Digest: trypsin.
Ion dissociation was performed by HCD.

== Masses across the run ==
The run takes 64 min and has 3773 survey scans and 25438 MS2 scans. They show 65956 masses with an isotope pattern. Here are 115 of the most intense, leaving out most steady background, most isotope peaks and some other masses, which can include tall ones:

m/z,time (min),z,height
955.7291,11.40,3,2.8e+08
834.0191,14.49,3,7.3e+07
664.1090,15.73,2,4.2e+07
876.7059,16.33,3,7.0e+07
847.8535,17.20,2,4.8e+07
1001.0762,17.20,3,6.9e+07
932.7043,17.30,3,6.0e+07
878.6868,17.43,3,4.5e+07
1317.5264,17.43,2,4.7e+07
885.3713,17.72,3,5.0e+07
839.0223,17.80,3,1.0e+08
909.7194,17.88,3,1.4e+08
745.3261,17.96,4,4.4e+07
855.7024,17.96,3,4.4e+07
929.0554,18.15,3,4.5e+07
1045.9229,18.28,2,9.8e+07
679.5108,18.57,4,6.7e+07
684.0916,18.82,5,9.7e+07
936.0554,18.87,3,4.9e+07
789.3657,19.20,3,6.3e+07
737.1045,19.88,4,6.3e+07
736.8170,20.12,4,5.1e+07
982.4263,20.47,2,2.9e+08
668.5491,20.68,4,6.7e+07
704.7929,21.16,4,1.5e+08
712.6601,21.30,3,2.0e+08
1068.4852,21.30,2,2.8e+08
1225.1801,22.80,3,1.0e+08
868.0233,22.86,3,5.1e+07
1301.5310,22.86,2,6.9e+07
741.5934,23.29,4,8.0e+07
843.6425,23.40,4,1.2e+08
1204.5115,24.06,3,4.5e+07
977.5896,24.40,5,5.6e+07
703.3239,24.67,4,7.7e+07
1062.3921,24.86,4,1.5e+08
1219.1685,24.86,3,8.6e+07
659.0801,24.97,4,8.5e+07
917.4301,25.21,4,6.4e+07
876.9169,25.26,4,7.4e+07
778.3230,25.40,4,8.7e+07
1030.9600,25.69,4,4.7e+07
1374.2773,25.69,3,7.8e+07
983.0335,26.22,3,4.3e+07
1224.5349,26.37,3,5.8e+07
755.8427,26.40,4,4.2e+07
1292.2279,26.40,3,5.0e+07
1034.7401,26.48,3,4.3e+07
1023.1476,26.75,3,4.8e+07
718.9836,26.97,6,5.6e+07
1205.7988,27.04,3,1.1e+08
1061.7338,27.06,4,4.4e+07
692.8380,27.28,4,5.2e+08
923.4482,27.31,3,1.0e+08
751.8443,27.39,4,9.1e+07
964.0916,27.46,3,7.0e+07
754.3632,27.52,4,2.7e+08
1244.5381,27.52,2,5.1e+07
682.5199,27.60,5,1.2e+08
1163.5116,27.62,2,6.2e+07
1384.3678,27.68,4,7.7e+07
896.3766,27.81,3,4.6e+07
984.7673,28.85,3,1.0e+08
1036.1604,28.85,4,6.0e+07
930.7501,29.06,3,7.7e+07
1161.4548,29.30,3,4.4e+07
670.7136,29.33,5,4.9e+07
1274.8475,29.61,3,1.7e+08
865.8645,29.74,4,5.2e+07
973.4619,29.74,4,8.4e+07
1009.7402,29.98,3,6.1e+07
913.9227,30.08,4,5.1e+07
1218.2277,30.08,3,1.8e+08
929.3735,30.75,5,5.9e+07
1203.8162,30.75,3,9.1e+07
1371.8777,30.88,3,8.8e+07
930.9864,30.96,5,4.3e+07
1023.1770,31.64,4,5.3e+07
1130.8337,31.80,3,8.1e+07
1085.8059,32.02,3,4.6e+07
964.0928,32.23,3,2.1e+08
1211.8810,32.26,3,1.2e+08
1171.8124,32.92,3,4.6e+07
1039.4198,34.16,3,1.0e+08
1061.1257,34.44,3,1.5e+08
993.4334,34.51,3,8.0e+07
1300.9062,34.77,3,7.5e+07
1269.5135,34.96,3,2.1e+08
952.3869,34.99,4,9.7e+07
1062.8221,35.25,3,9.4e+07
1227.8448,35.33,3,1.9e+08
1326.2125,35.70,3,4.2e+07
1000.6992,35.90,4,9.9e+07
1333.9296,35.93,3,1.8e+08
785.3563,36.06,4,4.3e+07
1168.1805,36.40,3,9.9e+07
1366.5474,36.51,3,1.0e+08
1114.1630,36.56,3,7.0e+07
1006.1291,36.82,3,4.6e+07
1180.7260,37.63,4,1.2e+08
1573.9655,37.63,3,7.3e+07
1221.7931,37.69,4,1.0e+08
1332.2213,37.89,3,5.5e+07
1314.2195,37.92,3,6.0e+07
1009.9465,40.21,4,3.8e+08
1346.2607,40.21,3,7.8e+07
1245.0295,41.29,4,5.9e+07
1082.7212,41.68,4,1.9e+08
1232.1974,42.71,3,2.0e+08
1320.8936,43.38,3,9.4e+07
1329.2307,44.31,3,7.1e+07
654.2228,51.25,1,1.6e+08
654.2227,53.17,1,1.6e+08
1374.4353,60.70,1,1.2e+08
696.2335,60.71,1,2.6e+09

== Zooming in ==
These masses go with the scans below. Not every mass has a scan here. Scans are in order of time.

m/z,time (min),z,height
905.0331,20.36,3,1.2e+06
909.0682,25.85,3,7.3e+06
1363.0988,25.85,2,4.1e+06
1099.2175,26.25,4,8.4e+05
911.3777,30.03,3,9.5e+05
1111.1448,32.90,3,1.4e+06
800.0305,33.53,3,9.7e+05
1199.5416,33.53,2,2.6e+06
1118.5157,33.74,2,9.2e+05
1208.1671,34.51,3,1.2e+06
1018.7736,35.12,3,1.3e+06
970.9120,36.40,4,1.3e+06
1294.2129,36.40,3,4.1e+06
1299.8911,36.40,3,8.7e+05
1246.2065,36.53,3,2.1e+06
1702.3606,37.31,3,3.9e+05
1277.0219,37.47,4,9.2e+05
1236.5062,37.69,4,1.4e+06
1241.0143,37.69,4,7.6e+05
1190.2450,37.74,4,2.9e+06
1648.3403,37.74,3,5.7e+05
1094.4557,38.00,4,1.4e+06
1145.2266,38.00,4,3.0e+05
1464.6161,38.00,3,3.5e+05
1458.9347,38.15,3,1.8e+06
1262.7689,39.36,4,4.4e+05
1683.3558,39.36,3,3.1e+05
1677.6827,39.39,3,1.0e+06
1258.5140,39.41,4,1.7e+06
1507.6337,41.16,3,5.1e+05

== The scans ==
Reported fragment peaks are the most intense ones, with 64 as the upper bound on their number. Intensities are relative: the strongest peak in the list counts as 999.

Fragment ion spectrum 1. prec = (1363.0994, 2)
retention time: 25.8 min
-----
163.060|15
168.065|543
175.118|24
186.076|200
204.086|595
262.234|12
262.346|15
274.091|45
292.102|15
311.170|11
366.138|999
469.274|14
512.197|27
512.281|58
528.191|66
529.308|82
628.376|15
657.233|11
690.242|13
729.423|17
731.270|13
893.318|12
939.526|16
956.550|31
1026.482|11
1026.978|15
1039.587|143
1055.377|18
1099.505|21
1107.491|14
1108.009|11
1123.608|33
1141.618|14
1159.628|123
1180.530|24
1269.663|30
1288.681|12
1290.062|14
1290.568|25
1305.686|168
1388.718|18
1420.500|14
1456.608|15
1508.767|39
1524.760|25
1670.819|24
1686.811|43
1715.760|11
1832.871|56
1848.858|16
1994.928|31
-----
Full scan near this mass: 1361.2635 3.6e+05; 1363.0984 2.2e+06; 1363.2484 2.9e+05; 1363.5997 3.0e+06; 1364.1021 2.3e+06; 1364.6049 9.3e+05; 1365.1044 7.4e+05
Proposed peptide: NLTVPGSLR, glycosylated (about 1769 Da of glycan, composition uncertain) 90%
Identified fragments: {"366.138": "oxonium HexHexNAc", "204.086": "oxonium HexNAc", "168.065": "oxonium HexNAc-2H2O", "186.076": "oxonium HexNAc-H2O", "1305.686": "Y1+Fuc", "1159.628": "Y1", "529.308": "y5", "528.191": "oxonium Hex2HexNAc", "512.281": "y5-NH3", "1686.811": "Y4", "1508.767": "Y2+Fuc", "956.550": "Y0", "512.197": "oxonium HexHexNAcFuc", "1524.760": "Y3", "175.118": "y1", "729.423": "y7", "1848.858": "Y5", "628.376": "y6", "311.170": "b3-H2O"}

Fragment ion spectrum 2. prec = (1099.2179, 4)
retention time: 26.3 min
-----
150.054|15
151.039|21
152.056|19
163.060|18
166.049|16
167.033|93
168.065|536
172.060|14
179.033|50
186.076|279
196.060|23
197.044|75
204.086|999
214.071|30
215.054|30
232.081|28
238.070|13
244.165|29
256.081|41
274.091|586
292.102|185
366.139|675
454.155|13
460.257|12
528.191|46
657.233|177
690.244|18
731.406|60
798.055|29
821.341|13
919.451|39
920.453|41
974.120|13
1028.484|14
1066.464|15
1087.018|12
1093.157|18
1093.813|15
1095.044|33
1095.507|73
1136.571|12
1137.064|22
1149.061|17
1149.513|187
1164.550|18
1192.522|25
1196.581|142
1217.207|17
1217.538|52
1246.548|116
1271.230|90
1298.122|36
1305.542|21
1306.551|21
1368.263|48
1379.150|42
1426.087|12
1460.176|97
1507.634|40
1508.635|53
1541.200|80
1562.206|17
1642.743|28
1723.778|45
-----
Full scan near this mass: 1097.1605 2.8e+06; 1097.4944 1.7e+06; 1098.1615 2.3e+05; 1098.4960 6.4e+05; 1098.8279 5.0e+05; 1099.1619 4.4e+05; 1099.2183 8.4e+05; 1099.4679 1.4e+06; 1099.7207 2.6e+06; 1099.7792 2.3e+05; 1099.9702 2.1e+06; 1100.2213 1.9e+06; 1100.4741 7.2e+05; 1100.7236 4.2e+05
Proposed peptide: no confident match

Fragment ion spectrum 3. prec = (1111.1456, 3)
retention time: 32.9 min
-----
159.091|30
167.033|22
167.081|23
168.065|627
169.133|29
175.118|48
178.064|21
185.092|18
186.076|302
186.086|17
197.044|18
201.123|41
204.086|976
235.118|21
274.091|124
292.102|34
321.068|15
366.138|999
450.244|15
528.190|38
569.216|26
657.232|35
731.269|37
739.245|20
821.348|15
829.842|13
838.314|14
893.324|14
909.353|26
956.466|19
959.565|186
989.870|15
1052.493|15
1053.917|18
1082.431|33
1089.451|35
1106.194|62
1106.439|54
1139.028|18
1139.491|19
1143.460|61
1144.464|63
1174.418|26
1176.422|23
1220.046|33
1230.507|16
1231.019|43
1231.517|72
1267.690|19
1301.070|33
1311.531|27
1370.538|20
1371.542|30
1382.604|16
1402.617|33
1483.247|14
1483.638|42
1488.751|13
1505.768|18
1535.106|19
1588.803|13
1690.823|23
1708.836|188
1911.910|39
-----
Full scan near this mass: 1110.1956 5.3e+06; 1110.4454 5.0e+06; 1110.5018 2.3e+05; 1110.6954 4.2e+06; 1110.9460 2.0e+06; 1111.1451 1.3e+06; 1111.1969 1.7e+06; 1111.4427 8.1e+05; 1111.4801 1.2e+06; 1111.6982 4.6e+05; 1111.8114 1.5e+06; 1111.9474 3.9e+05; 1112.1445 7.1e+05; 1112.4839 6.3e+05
Proposed peptide: ENTSDPSLVIAFGR plus an N-glycan near 1826 Da; its composition is open 90%
Identified fragments: {"366.138": "oxonium HexHexNAc", "204.086": "oxonium HexNAc", "168.065": "oxonium HexNAc-2H2O", "186.076": "oxonium HexNAc-H2O", "1708.836": "Y1", "959.565": "y9", "175.118": "y1", "201.123": "internal-SL", "1911.910": "Y2", "528.190": "oxonium Hex2HexNAc", "167.081": "internal-PS-H2O", "956.466": "Y2++", "1505.768": "Y0", "185.092": "internal-PS", "450.244": "y4"}

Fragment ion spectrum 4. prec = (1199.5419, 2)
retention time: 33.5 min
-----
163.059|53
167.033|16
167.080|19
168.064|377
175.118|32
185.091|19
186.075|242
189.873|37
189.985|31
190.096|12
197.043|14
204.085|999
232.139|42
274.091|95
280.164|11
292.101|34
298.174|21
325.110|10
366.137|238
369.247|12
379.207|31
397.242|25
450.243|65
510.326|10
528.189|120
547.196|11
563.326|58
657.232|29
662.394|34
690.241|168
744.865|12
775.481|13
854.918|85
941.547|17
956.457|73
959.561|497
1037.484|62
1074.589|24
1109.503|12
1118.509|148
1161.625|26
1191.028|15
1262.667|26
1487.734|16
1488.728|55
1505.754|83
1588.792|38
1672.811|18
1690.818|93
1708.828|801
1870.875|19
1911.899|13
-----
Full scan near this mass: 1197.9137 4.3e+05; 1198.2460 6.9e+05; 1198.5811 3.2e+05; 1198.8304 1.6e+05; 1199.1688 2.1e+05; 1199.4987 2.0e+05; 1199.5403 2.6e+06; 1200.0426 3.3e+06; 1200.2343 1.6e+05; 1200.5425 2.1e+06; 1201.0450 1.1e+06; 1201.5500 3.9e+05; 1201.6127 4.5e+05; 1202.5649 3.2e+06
Proposed peptide: ENTSDPSLVIAFGR plus an N-glycan near 892 Da; its composition is open 90%
Identified fragments: {"204.085": "oxonium HexNAc", "1708.828": "Y1", "959.561": "y9", "168.064": "oxonium HexNAc-2H2O", "186.075": "oxonium HexNAc-H2O", "366.137": "oxonium HexHexNAc", "1118.509": "Y4++", "528.189": "oxonium Hex2HexNAc", "854.918": "Y1++", "1505.754": "Y0", "956.457": "Y2++", "450.243": "y4", "1037.484": "Y3++", "563.326": "y5", "232.139": "y2", "662.394": "y6", "175.118": "y1", "379.207": "y3", "1161.625": "y11", "1262.667": "y12", "397.242": "internal-PSLV", "1074.589": "y10", "298.174": "internal-PSL", "167.080": "internal-PS-H2O", "185.091": "internal-PS", "941.547": "y9-H2O", "1911.899": "Y2", "775.481": "y7", "547.196": "b5", "280.164": "internal-PSL-H2O", "510.326": "internal-PSLVI"}

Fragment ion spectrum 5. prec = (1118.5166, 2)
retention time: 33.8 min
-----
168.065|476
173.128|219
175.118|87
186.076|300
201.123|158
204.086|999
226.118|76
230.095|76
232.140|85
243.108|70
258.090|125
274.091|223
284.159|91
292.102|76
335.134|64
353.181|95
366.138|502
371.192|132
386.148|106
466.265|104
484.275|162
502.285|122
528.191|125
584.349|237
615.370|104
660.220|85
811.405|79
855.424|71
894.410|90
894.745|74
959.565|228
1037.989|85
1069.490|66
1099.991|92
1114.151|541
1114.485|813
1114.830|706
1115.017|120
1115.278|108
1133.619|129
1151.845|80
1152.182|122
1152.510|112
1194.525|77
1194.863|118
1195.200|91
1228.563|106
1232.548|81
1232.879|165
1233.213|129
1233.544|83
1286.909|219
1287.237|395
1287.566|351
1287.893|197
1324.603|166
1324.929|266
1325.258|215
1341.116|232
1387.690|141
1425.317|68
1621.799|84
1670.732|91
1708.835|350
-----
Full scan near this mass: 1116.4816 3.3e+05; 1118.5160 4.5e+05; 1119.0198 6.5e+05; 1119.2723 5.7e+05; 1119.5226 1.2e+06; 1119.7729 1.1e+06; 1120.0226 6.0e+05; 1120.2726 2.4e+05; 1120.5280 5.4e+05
Proposed peptide: unassigned

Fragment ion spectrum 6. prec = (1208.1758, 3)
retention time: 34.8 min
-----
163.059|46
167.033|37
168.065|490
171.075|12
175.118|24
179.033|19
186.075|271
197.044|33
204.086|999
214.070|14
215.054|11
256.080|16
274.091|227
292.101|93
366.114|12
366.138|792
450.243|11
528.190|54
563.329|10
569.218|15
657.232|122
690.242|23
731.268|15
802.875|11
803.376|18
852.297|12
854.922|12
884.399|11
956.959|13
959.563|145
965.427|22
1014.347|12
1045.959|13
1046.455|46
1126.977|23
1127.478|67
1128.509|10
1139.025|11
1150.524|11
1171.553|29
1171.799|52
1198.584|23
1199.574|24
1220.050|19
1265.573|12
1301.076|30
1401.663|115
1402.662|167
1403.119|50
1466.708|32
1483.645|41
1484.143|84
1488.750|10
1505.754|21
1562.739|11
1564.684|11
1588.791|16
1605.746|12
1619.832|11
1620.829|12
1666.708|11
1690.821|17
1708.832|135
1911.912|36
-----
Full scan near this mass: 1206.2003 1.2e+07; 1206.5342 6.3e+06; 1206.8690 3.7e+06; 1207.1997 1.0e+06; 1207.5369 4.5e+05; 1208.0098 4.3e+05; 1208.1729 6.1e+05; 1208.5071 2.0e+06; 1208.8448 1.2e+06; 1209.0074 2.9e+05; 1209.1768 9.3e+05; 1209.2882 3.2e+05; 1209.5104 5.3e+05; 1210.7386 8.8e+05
Proposed peptide: EN(+2116.76)TSDPSLVIAFGR 90%
Identified fragments: {"204.086": "oxonium HexNAc", "366.138": "oxonium HexHexNAc", "168.065": "oxonium HexNAc-2H2O", "186.075": "oxonium HexNAc-H2O", "274.091": "oxonium NeuAc-H2O", "959.563": "y9", "1708.832": "Y1", "657.232": "oxonium HexHexNAcNeuAc", "292.101": "oxonium NeuAc", "528.190": "oxonium Hex2HexNAc", "1911.912": "Y2", "175.118": "y1", "1505.754": "Y0", "854.922": "Y1++", "450.243": "y4", "563.329": "y5"}

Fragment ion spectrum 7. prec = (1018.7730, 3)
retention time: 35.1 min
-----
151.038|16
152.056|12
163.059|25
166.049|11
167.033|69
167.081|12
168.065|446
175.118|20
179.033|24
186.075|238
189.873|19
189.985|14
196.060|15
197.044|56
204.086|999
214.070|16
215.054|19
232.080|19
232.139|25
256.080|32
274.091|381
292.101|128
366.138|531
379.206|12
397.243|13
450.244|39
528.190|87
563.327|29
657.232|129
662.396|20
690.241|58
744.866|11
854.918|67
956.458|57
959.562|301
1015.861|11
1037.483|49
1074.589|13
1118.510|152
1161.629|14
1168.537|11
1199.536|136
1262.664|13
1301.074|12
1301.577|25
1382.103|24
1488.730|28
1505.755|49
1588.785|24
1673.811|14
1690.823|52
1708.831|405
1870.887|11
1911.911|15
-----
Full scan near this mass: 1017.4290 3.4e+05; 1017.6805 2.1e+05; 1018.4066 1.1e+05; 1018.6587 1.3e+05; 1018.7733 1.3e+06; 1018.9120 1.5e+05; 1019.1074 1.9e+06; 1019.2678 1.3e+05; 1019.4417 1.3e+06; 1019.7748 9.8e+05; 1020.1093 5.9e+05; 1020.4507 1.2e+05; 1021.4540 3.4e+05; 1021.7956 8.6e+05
Proposed peptide: EN(+1548.54)TSDPSLVIAFGR 90%
Identified fragments: {"204.086": "oxonium HexNAc", "366.138": "oxonium HexHexNAc", "168.065": "oxonium HexNAc-2H2O", "1708.831": "Y1", "274.091": "oxonium NeuAc-H2O", "959.562": "y9", "186.075": "oxonium HexNAc-H2O", "1118.510": "Y4++", "1199.536": "Y5++", "657.232": "oxonium HexHexNAcNeuAc", "292.101": "oxonium NeuAc", "528.190": "oxonium Hex2HexNAc", "854.918": "Y1++", "956.458": "Y2++", "1037.483": "Y3++", "1505.755": "Y0", "450.244": "y4", "563.327": "y5", "232.139": "y2", "662.396": "y6", "175.118": "y1", "1911.911": "Y2", "1161.629": "y11", "1074.589": "y10", "397.243": "internal-PSLV", "1262.664": "y12", "379.206": "y3"}

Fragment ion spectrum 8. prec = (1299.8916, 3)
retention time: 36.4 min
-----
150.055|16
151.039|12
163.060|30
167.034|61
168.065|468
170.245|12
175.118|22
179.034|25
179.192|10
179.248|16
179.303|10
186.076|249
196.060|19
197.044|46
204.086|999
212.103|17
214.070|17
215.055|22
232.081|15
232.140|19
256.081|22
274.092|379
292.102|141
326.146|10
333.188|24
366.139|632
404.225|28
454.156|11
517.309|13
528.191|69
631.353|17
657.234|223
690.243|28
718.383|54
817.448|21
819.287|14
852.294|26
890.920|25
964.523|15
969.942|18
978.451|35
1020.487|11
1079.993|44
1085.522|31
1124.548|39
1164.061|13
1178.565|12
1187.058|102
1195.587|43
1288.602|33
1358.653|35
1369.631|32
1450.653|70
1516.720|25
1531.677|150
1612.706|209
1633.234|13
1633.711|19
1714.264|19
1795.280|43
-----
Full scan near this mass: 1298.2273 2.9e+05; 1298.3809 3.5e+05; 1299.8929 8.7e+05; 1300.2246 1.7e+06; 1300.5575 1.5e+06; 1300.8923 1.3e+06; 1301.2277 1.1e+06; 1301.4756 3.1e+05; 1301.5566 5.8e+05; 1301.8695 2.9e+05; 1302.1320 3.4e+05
Proposed peptide: ITPNNNGTYAC(+57.02)FVSNLATGR with an N-glycan of about 1728 Da, composition not settled 90%
Identified fragments: {"204.086": "oxonium HexNAc", "366.139": "oxonium HexHexNAc", "168.065": "oxonium HexNAc-2H2O", "186.076": "oxonium HexNAc-H2O", "1531.677": "Y5++", "1187.058": "Y1++", "1450.653": "Y4++", "528.191": "oxonium Hex2HexNAc", "718.383": "y7", "1195.587": "y11", "1124.548": "y10", "1358.653": "y12", "978.451": "y18++", "1288.602": "Y2++", "1369.631": "Y3++", "1085.522": "Y0++", "404.225": "y4", "1516.720": "y14", "333.188": "y3", "175.118": "y1", "817.448": "y8", "232.140": "y2", "969.942": "y18-NH3++", "212.103": "internal-PN", "631.353": "y6", "964.523": "y9", "517.309": "y5", "1178.565": "y11-NH3", "326.146": "internal-PNN"}

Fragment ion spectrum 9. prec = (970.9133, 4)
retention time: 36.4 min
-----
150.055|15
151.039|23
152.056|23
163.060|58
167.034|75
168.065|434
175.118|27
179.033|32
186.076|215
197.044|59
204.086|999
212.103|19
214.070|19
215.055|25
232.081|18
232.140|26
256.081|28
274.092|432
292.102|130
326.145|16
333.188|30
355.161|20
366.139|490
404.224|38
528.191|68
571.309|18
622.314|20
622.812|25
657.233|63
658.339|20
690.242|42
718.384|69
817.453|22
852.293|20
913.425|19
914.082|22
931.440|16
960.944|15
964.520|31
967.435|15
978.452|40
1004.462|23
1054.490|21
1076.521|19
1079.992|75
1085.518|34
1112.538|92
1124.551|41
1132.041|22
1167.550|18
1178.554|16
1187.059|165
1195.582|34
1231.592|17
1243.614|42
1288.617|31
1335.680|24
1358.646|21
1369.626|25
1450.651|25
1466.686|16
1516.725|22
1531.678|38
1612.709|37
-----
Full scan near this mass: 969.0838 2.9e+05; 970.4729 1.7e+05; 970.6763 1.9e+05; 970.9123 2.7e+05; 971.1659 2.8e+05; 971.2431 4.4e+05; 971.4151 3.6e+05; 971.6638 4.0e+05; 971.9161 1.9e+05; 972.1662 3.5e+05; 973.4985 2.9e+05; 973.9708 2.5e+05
Proposed peptide: ITPNNN(+1710.60)GTYAC(+57.02)FVSNLATGR 90%
Identified fragments: {"204.086": "oxonium HexNAc", "366.139": "oxonium HexHexNAc", "168.065": "oxonium HexNAc-2H2O", "274.092": "oxonium NeuAc-H2O", "186.076": "oxonium HexNAc-H2O", "1187.059": "Y1++", "292.102": "oxonium NeuAc", "718.384": "y7", "528.191": "oxonium Hex2HexNAc", "657.233": "oxonium HexHexNAcNeuAc", "1124.551": "y10", "978.452": "y18++", "1531.678": "Y5++", "404.224": "y4", "1195.582": "y11", "1085.518": "Y0++", "964.520": "y9", "333.188": "y3", "175.118": "y1", "232.140": "y2", "1450.651": "Y4++", "1369.626": "Y3++", "1516.725": "y14", "817.453": "y8", "1358.646": "y12", "212.103": "internal-PN", "913.425": "Y3+++", "1178.554": "y11-NH3", "326.145": "internal-PNN", "967.435": "Y4+++"}

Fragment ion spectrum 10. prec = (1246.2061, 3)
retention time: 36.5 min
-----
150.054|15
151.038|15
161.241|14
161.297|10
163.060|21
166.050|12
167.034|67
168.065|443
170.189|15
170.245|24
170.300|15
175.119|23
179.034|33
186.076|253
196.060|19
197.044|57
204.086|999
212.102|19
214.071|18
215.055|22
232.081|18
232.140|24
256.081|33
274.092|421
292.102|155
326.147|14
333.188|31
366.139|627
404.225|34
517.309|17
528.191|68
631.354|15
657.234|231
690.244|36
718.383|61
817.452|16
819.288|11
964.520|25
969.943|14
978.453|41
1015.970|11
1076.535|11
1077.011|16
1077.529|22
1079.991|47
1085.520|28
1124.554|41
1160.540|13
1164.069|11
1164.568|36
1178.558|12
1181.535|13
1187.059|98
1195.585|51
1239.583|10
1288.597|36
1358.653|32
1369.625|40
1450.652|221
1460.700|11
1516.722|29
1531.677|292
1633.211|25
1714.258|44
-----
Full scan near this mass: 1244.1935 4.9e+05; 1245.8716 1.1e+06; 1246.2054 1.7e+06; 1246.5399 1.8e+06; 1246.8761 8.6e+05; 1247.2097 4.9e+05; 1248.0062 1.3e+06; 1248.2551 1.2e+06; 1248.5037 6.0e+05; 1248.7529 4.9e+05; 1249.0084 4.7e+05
Proposed peptide: ITPNNNGTYAC(+57.02)FVSNLATGR carrying about 1566 Da of N-glycan of unsettled composition, taking the precursor as the M+1 isotope peak 90%
Identified fragments: {"204.086": "oxonium HexNAc", "366.139": "oxonium HexHexNAc", "168.065": "oxonium HexNAc-2H2O", "1531.677": "Y5++", "186.076": "oxonium HexNAc-H2O", "1450.652": "Y4++", "1187.059": "Y1++", "528.191": "oxonium Hex2HexNAc", "718.383": "y7", "1195.585": "y11", "1124.554": "y10", "978.453": "y18++", "1369.625": "Y3++", "1288.597": "Y2++", "404.225": "y4", "1358.653": "y12", "333.188": "y3", "1516.722": "y14", "1085.520": "Y0++", "964.520": "y9", "232.140": "y2", "175.119": "y1", "212.102": "internal-PN", "517.309": "y5", "817.452": "y8", "631.354": "y6", "326.147": "internal-PNN", "969.943": "y18-NH3++", "1178.558": "y11-NH3"}

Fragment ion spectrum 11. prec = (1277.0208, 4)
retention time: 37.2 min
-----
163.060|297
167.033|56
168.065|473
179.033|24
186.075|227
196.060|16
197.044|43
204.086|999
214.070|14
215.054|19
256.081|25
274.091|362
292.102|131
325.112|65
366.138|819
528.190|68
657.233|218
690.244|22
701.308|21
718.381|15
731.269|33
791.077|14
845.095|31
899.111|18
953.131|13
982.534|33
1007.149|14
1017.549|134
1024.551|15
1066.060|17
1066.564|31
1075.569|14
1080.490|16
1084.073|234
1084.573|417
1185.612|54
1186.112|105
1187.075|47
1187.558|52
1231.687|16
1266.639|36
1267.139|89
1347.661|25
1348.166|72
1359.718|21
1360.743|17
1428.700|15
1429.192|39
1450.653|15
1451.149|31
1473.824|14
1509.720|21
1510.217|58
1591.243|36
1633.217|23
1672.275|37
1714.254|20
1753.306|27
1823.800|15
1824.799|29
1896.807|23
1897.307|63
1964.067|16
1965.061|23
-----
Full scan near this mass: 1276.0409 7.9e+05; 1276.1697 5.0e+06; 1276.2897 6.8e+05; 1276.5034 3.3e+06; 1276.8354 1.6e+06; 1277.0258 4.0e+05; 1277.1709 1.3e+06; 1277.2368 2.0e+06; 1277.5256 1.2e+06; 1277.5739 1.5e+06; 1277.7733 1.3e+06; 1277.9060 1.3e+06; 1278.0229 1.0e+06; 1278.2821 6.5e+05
Proposed peptide: unidentified

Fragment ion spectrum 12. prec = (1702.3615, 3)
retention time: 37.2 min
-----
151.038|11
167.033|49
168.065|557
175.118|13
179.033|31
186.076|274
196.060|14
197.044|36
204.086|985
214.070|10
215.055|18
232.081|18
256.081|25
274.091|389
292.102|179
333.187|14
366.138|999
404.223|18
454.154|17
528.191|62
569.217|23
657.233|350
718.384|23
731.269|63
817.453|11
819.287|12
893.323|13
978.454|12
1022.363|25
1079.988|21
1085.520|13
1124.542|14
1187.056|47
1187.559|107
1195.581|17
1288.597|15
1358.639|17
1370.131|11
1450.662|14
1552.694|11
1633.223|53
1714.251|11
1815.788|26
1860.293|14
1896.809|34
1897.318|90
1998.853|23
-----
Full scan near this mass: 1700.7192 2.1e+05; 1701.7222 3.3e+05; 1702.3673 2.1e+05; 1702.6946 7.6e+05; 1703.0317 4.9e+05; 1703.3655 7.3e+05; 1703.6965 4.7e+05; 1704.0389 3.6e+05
Proposed peptide: ITPNNN(+2935.04)GTYAC(+57.02)FVSNLATGR 90%
Identified fragments: {"366.138": "oxonium HexHexNAc", "204.086": "oxonium HexNAc", "168.065": "oxonium HexNAc-2H2O", "274.091": "oxonium NeuAc-H2O", "657.233": "oxonium HexHexNAcNeuAc", "186.076": "oxonium HexNAc-H2O", "292.102": "oxonium NeuAc", "1187.559": "Y1++ 13C", "528.191": "oxonium Hex2HexNAc", "1187.056": "Y1++", "718.384": "y7", "404.223": "y4", "1195.581": "y11", "1358.639": "y12", "1288.597": "Y2++", "1124.542": "y10", "1450.662": "Y4++", "333.187": "y3", "175.118": "y1", "1085.520": "Y0++", "978.454": "y18++", "817.453": "y8"}

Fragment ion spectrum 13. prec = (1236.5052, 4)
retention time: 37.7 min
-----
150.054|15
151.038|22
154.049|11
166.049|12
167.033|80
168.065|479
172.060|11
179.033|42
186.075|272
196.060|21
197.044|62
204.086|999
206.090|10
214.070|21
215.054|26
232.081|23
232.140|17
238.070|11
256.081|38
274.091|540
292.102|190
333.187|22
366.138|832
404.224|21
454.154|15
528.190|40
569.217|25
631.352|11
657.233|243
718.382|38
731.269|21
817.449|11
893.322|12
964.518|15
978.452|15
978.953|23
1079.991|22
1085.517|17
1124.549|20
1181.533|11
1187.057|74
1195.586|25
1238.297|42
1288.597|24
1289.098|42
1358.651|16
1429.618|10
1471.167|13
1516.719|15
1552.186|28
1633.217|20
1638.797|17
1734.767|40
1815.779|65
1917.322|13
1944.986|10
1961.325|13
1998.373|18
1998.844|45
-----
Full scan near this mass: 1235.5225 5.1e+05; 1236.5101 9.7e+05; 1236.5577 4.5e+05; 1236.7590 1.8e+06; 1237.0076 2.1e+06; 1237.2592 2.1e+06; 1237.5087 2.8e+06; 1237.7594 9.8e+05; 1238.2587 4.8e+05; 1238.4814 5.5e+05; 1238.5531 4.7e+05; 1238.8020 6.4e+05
Proposed peptide: ITPNNN(+2772.98)GTYAC(+57.02)FVSNLATGR 90%
Identified fragments: {"204.086": "oxonium HexNAc", "366.138": "oxonium HexHexNAc", "274.091": "oxonium NeuAc-H2O", "168.065": "oxonium HexNAc-2H2O", "186.075": "oxonium HexNAc-H2O", "657.233": "oxonium HexHexNAcNeuAc", "292.102": "oxonium NeuAc", "1187.057": "Y1++", "1289.098": "Y2++ 13C", "528.190": "oxonium Hex2HexNAc", "718.382": "y7", "1195.586": "y11", "1288.597": "Y2++", "978.953": "y18++ 13C", "333.187": "y3", "404.224": "y4", "1124.549": "y10", "232.140": "y2", "1085.517": "Y0++", "1358.651": "y12", "1516.719": "y14", "978.452": "y18++", "964.518": "y9", "817.449": "y8", "631.352": "y6"}

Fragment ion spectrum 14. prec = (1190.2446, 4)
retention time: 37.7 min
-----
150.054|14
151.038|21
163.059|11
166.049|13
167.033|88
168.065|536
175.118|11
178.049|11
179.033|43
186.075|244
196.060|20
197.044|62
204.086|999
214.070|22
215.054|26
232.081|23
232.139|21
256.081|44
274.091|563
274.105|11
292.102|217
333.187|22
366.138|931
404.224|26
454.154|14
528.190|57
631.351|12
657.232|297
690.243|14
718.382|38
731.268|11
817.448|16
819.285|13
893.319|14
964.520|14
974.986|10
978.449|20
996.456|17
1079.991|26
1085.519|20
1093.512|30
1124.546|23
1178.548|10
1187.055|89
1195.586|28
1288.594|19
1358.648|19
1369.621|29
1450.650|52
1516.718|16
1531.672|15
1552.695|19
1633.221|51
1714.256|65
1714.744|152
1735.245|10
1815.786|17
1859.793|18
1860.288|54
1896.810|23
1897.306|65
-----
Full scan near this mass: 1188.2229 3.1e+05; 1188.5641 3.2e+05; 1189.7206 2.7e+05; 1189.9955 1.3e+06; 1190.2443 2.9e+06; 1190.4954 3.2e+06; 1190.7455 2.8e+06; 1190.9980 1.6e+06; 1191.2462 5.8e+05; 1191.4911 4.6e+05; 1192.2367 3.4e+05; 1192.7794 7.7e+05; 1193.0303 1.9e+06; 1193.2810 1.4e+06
Proposed peptide: ITPNNNGTYAC(+57.02)FVSNLATGR, glycosylated (about 2588 Da of glycan, composition uncertain) 90%
Identified fragments: {"204.086": "oxonium HexNAc", "366.138": "oxonium HexHexNAc", "168.065": "oxonium HexNAc-2H2O", "186.075": "oxonium HexNAc-H2O", "1187.055": "Y1++", "528.190": "oxonium Hex2HexNAc", "1450.650": "Y4++", "718.382": "y7", "1369.621": "Y3++", "1195.586": "y11", "404.224": "y4", "1124.546": "y10", "333.187": "y3", "232.139": "y2", "978.449": "y18++", "1085.519": "Y0++", "1358.648": "y12", "1288.594": "Y2++", "817.448": "y8", "1516.718": "y14", "1531.672": "Y5++", "964.520": "y9", "631.351": "y6", "175.118": "y1", "1178.548": "y11-NH3"}

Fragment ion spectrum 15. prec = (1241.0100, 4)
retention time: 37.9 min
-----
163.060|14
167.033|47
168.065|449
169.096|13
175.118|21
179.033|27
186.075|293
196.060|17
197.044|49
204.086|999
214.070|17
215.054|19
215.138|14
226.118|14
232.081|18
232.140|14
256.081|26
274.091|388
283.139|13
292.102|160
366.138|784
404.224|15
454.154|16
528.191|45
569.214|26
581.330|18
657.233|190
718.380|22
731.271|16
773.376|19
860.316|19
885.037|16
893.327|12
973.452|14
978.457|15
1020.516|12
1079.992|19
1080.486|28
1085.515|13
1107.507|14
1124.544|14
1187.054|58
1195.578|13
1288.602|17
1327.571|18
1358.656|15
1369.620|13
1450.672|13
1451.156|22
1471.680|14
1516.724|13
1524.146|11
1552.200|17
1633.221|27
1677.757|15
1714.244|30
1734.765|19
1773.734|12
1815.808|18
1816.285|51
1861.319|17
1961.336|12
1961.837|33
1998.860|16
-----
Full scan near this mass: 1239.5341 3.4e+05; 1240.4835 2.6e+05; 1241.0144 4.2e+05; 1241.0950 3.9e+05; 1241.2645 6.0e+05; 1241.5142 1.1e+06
Proposed peptide: ITPNNNGTYAC(+57.02)FVSNLATGR plus an N-glycan near 2791 Da; its composition is open 90%
Identified fragments: {"204.086": "oxonium HexNAc", "366.138": "oxonium HexHexNAc", "168.065": "oxonium HexNAc-2H2O", "186.075": "oxonium HexNAc-H2O", "1187.054": "Y1++", "528.191": "oxonium Hex2HexNAc", "718.380": "y7", "175.118": "y1", "1288.602": "Y2++", "404.224": "y4", "1358.656": "y12", "978.457": "y18++", "232.140": "y2", "1124.544": "y10", "1107.507": "y10-NH3", "215.138": "b2", "1085.515": "Y0++", "1450.672": "Y4++", "1195.578": "y11", "1369.620": "Y3++", "1516.724": "y14"}

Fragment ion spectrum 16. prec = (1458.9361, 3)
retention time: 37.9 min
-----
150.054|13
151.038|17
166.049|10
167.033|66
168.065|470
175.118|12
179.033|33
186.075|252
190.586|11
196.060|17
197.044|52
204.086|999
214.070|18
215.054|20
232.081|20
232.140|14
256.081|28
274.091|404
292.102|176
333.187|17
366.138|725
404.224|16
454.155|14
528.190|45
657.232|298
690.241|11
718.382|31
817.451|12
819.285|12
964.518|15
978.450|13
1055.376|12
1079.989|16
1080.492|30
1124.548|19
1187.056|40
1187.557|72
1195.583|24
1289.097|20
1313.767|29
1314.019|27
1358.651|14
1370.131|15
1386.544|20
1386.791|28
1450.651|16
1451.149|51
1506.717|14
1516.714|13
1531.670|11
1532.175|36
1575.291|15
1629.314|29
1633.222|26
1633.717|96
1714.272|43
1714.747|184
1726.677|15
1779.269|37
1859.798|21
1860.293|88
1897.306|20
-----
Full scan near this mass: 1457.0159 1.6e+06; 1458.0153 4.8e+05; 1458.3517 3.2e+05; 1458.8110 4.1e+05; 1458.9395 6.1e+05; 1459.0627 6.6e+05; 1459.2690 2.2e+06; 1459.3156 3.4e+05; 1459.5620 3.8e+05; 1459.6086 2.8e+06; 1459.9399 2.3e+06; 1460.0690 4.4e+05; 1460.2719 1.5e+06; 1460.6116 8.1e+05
Proposed peptide: ITPNNN(+2204.77)GTYAC(+57.02)FVSNLATGR 90%
Identified fragments: {"204.086": "oxonium HexNAc", "366.138": "oxonium HexHexNAc", "168.065": "oxonium HexNAc-2H2O", "274.091": "oxonium NeuAc-H2O", "657.232": "oxonium HexHexNAcNeuAc", "186.075": "oxonium HexNAc-H2O", "292.102": "oxonium NeuAc", "1187.557": "Y1++ 13C", "1451.149": "Y4++ 13C", "528.190": "oxonium Hex2HexNAc", "1187.056": "Y1++", "1532.175": "Y5++ 13C", "718.382": "y7", "1195.583": "y11", "1124.548": "y10", "333.187": "y3", "404.224": "y4", "1450.651": "Y4++", "964.518": "y9", "1358.651": "y12", "232.140": "y2", "1516.714": "y14", "978.450": "y18++", "817.451": "y8", "175.118": "y1", "1531.670": "Y5++"}

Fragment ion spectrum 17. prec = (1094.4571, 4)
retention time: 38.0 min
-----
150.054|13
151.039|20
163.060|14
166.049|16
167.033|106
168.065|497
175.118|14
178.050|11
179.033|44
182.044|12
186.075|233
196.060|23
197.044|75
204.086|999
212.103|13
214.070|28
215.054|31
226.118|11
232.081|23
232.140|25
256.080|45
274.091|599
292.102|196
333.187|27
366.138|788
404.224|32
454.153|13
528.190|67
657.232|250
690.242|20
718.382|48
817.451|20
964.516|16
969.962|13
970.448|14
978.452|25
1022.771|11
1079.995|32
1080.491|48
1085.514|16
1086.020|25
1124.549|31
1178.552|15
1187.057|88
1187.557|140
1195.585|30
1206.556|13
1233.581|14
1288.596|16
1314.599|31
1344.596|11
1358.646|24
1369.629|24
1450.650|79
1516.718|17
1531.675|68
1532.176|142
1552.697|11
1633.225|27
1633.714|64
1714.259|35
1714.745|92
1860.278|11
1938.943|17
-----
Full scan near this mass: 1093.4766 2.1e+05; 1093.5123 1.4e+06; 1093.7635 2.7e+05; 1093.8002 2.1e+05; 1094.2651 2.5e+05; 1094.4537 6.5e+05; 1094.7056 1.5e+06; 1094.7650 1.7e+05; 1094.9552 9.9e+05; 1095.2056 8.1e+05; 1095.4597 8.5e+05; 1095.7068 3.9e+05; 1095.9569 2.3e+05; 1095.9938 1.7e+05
Proposed peptide: ITPNNN(+2204.77)GTYAC(+57.02)FVSNLATGR 90%
Identified fragments: {"204.086": "oxonium HexNAc", "366.138": "oxonium HexHexNAc", "274.091": "oxonium NeuAc-H2O", "168.065": "oxonium HexNAc-2H2O", "657.232": "oxonium HexHexNAcNeuAc", "186.075": "oxonium HexNAc-H2O", "292.102": "oxonium NeuAc", "1532.176": "Y5++ 13C", "1187.557": "Y1++ 13C", "1187.057": "Y1++", "1450.650": "Y4++", "1531.675": "Y5++", "528.190": "oxonium Hex2HexNAc", "718.382": "y7", "404.224": "y4", "1124.549": "y10", "1195.585": "y11", "333.187": "y3", "978.452": "y18++", "1086.020": "Y0++ 13C", "232.140": "y2", "1369.629": "Y3++", "1358.646": "y12", "817.451": "y8", "1516.718": "y14", "964.516": "y9", "1085.514": "Y0++", "1288.596": "Y2++", "1178.552": "y11-NH3", "175.118": "y1", "212.103": "internal-PN"}

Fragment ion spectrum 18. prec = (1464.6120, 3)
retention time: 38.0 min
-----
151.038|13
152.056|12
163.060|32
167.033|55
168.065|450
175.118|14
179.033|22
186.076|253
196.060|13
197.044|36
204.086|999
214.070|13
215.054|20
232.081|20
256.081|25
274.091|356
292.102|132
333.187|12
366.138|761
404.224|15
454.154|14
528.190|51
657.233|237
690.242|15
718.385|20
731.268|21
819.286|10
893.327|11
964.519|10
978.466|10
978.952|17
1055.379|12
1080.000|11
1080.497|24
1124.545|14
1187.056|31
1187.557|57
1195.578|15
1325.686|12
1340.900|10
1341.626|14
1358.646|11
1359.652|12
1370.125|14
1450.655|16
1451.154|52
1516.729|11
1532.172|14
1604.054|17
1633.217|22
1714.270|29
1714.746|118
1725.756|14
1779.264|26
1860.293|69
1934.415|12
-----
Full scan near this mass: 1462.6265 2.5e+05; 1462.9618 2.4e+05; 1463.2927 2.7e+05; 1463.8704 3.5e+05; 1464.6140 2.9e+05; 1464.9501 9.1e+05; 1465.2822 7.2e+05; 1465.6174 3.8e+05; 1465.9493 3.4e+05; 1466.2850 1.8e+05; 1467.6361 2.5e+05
Proposed peptide: ITPNNNGTYAC(+57.02)FVSNLATGR with an N-glycan of about 2222 Da, composition not settled 90%
Identified fragments: {"204.086": "oxonium HexNAc", "366.138": "oxonium HexHexNAc", "168.065": "oxonium HexNAc-2H2O", "274.091": "oxonium NeuAc-H2O", "186.076": "oxonium HexNAc-H2O", "657.233": "oxonium HexHexNAcNeuAc", "292.102": "oxonium NeuAc", "1187.557": "Y1++ 13C", "1451.154": "Y4++ 13C", "528.190": "oxonium Hex2HexNAc", "1187.056": "Y1++", "718.385": "y7", "1450.655": "Y4++", "404.224": "y4", "1195.578": "y11", "175.118": "y1", "1341.626": "y12-NH3", "1124.545": "y10", "1359.652": "y12 13C", "333.187": "y3", "1358.646": "y12", "1516.729": "y14", "964.519": "y9", "978.466": "y18++"}

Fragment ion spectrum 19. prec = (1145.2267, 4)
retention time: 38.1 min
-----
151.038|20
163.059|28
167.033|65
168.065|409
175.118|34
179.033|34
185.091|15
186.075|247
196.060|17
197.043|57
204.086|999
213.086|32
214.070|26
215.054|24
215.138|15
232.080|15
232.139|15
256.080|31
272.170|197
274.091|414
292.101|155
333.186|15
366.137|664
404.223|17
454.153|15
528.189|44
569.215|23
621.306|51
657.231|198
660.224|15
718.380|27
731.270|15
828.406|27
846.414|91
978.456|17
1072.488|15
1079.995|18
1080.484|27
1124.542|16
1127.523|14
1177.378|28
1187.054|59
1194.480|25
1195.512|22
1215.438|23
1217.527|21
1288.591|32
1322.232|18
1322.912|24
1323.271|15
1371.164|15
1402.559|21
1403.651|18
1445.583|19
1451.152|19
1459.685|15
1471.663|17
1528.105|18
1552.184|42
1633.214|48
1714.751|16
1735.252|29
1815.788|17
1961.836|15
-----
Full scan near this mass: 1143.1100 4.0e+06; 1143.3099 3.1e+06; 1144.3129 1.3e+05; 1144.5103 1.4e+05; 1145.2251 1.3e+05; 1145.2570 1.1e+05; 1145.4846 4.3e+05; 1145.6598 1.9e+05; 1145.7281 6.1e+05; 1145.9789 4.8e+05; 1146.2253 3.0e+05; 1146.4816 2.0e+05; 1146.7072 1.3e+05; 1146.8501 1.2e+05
Proposed peptide: ITPNNN(+2407.85)GTYAC(+57.02)FVSNLATGR 90%
Identified fragments: {"204.086": "oxonium HexNAc", "366.137": "oxonium HexHexNAc", "274.091": "oxonium NeuAc-H2O", "168.065": "oxonium HexNAc-2H2O", "186.075": "oxonium HexNAc-H2O", "657.231": "oxonium HexHexNAcNeuAc", "292.101": "oxonium NeuAc", "1187.054": "Y1++", "528.189": "oxonium Hex2HexNAc", "175.118": "y1", "1288.591": "Y2++", "718.380": "y7", "978.456": "y18++", "404.223": "y4", "1124.542": "y10", "1459.685": "y13", "232.139": "y2", "333.186": "y3", "215.138": "b2"}

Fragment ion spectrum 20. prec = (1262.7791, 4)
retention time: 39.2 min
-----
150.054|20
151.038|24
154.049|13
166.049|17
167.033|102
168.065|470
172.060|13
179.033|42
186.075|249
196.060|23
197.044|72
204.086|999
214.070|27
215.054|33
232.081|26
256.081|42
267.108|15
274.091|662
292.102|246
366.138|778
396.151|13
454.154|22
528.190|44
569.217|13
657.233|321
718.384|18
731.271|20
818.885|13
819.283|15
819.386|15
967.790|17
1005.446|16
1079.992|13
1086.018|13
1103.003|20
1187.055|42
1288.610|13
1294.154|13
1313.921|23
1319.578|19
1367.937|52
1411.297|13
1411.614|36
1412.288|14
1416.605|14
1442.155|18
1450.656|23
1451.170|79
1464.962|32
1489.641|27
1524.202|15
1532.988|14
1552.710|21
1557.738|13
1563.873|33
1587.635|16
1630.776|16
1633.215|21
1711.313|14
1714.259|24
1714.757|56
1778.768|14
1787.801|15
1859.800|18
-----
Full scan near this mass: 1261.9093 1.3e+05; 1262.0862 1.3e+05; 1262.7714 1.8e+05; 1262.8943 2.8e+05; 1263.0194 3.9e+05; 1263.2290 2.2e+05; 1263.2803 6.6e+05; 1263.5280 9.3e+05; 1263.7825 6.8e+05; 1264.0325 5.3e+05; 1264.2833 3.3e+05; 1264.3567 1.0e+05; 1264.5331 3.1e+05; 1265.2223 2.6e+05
Proposed peptide: unassigned

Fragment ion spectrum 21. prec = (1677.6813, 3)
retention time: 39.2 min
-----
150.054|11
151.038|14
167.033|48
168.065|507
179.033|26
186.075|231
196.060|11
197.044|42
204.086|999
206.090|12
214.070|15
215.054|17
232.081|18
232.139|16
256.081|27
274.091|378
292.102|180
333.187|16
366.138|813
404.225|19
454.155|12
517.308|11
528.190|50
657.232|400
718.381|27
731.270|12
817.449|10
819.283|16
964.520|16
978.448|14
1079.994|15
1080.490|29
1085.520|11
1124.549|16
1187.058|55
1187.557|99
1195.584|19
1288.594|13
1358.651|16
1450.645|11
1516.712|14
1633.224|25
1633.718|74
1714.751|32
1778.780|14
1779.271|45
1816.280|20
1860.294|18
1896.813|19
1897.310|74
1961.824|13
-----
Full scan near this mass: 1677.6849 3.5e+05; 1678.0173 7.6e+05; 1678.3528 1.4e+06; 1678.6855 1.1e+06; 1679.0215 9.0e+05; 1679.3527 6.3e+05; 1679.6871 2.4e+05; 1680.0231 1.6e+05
Proposed peptide: ITPNNN(+2861.00)GTYAC(+57.02)FVSNLATGR 90%
Identified fragments: {"204.086": "oxonium HexNAc", "366.138": "oxonium HexHexNAc", "168.065": "oxonium HexNAc-2H2O", "657.232": "oxonium HexHexNAcNeuAc", "274.091": "oxonium NeuAc-H2O", "186.075": "oxonium HexNAc-H2O", "292.102": "oxonium NeuAc", "1187.557": "Y1++ 13C", "1187.058": "Y1++", "528.190": "oxonium Hex2HexNAc", "718.381": "y7", "1195.584": "y11", "404.225": "y4", "333.187": "y3", "232.139": "y2", "1124.549": "y10", "964.520": "y9", "1358.651": "y12", "978.448": "y18++", "1516.712": "y14", "1288.594": "Y2++", "1085.520": "Y0++", "1450.645": "Y4++", "517.308": "y5", "817.449": "y8"}

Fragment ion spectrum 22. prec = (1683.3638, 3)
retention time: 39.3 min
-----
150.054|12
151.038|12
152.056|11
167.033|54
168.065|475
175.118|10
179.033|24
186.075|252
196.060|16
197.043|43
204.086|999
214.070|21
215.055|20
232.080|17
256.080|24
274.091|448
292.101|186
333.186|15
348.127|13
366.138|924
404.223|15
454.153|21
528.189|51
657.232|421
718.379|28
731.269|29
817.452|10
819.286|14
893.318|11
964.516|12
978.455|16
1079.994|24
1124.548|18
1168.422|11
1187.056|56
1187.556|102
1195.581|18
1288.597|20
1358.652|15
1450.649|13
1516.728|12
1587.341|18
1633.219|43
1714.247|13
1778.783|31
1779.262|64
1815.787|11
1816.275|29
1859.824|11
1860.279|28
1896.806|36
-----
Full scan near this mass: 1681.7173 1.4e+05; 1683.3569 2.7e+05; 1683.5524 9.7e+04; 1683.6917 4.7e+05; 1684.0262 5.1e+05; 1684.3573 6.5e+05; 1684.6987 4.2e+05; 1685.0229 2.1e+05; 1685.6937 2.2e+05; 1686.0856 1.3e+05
Proposed peptide: ITPNNNGTYAC(+57.02)FVSNLATGR plus an N-glycan near 2878 Da; its composition is open 90%
Identified fragments: {"204.086": "oxonium HexNAc", "366.138": "oxonium HexHexNAc", "168.065": "oxonium HexNAc-2H2O", "274.091": "oxonium NeuAc-H2O", "657.232": "oxonium HexHexNAcNeuAc", "186.075": "oxonium HexNAc-H2O", "292.101": "oxonium NeuAc", "1187.556": "Y1++ 13C", "1187.056": "Y1++", "528.189": "oxonium Hex2HexNAc", "718.379": "y7", "1288.597": "Y2++", "1195.581": "y11", "1124.548": "y10", "978.455": "y18++", "1358.652": "y12", "333.186": "y3", "404.223": "y4", "1450.649": "Y4++", "1516.728": "y14", "964.516": "y9", "817.452": "y8", "175.118": "y1"}

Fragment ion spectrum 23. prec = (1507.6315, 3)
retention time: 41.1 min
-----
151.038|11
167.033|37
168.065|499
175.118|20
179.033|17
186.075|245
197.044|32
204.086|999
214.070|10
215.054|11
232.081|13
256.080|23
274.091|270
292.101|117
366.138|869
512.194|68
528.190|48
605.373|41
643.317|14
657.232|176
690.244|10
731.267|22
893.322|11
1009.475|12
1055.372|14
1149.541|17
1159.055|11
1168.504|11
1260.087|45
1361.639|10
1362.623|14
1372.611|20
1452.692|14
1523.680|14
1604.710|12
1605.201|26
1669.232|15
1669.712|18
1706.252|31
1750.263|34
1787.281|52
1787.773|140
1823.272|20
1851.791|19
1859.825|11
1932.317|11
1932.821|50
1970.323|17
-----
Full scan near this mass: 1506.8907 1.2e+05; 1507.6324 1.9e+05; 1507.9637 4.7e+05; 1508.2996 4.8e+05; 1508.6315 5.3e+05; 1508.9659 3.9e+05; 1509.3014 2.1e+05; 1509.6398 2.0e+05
Proposed peptide: LGSYPVGGNVSFEC(+57.02)EDGFILR carrying about 2205 Da of N-glycan of unsettled composition 90%
Identified fragments: {"204.086": "oxonium HexNAc", "366.138": "oxonium HexHexNAc", "168.065": "oxonium HexNAc-2H2O", "274.091": "oxonium NeuAc-H2O", "186.075": "oxonium HexNAc-H2O", "657.232": "oxonium HexHexNAcNeuAc", "292.101": "oxonium NeuAc", "528.190": "oxonium Hex2HexNAc", "1260.087": "Y1++", "605.373": "y5", "1605.201": "Y5++ 13C", "1372.611": "y11", "175.118": "y1", "1523.680": "Y4++", "1009.475": "y8", "1604.710": "Y5++", "1361.639": "Y2++"}

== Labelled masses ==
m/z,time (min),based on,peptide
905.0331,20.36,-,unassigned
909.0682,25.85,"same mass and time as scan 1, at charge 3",NLTVPGSLR plus an N-glycan near 1769 Da; its composition is open
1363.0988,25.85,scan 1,"NLTVPGSLR, glycosylated (about 1769 Da of glycan, composition uncertain)"
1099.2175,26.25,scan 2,unassigned
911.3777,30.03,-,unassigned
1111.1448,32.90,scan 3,"ENTSDPSLVIAFGR with an N-glycan of about 1826 Da, composition not settled"
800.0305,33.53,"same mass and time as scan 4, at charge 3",ENTSDPSLVIAFGR carrying about 892 Da of N-glycan of unsettled composition
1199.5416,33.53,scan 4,ENTSDPSLVIAFGR plus an N-glycan near 892 Da; its composition is open
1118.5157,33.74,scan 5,unassigned
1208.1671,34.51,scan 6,EN(+2116.76)TSDPSLVIAFGR
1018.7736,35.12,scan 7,EN(+1548.54)TSDPSLVIAFGR
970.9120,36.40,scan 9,ITPNNN(+1710.60)GTYAC(+57.02)FVSNLATGR
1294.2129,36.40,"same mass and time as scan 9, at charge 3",ITPNNN(+1710.60)GTYAC(+57.02)FVSNLATGR
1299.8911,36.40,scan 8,ITPNNNGTYAC(+57.02)FVSNLATGR carrying about 1728 Da of N-glycan of unsettled composition
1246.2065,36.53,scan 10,"ITPNNNGTYAC(+57.02)FVSNLATGR carrying about 1566 Da of N-glycan of unsettled composition, taking the precursor as the M+1 isotope peak"
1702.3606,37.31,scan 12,ITPNNN(+2935.04)GTYAC(+57.02)FVSNLATGR
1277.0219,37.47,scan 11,unassigned
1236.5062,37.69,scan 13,ITPNNN(+2772.98)GTYAC(+57.02)FVSNLATGR
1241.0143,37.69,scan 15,ITPNNNGTYAC(+57.02)FVSNLATGR carrying about 2791 Da of N-glycan of unsettled composition
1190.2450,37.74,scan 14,"ITPNNNGTYAC(+57.02)FVSNLATGR, glycosylated (about 2588 Da of glycan, composition uncertain)"
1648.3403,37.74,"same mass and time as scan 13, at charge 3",ITPNNN(+2772.98)GTYAC(+57.02)FVSNLATGR
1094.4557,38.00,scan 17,ITPNNN(+2204.77)GTYAC(+57.02)FVSNLATGR
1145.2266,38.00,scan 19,ITPNNN(+2407.85)GTYAC(+57.02)FVSNLATGR
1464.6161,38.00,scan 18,ITPNNNGTYAC(+57.02)FVSNLATGR plus an N-glycan near 2222 Da; its composition is open
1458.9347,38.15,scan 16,ITPNNN(+2204.77)GTYAC(+57.02)FVSNLATGR
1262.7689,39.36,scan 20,unassigned
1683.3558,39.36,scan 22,"ITPNNNGTYAC(+57.02)FVSNLATGR, glycosylated (about 2878 Da of glycan, composition uncertain)"
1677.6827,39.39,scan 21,ITPNNN(+2861.00)GTYAC(+57.02)FVSNLATGR
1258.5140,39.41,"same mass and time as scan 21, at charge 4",ITPNNN(+2861.00)GTYAC(+57.02)FVSNLATGR
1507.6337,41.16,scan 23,LGSYPVGGNVSFEC(+57.02)EDGFILR carrying about 2205 Da of N-glycan of unsettled composition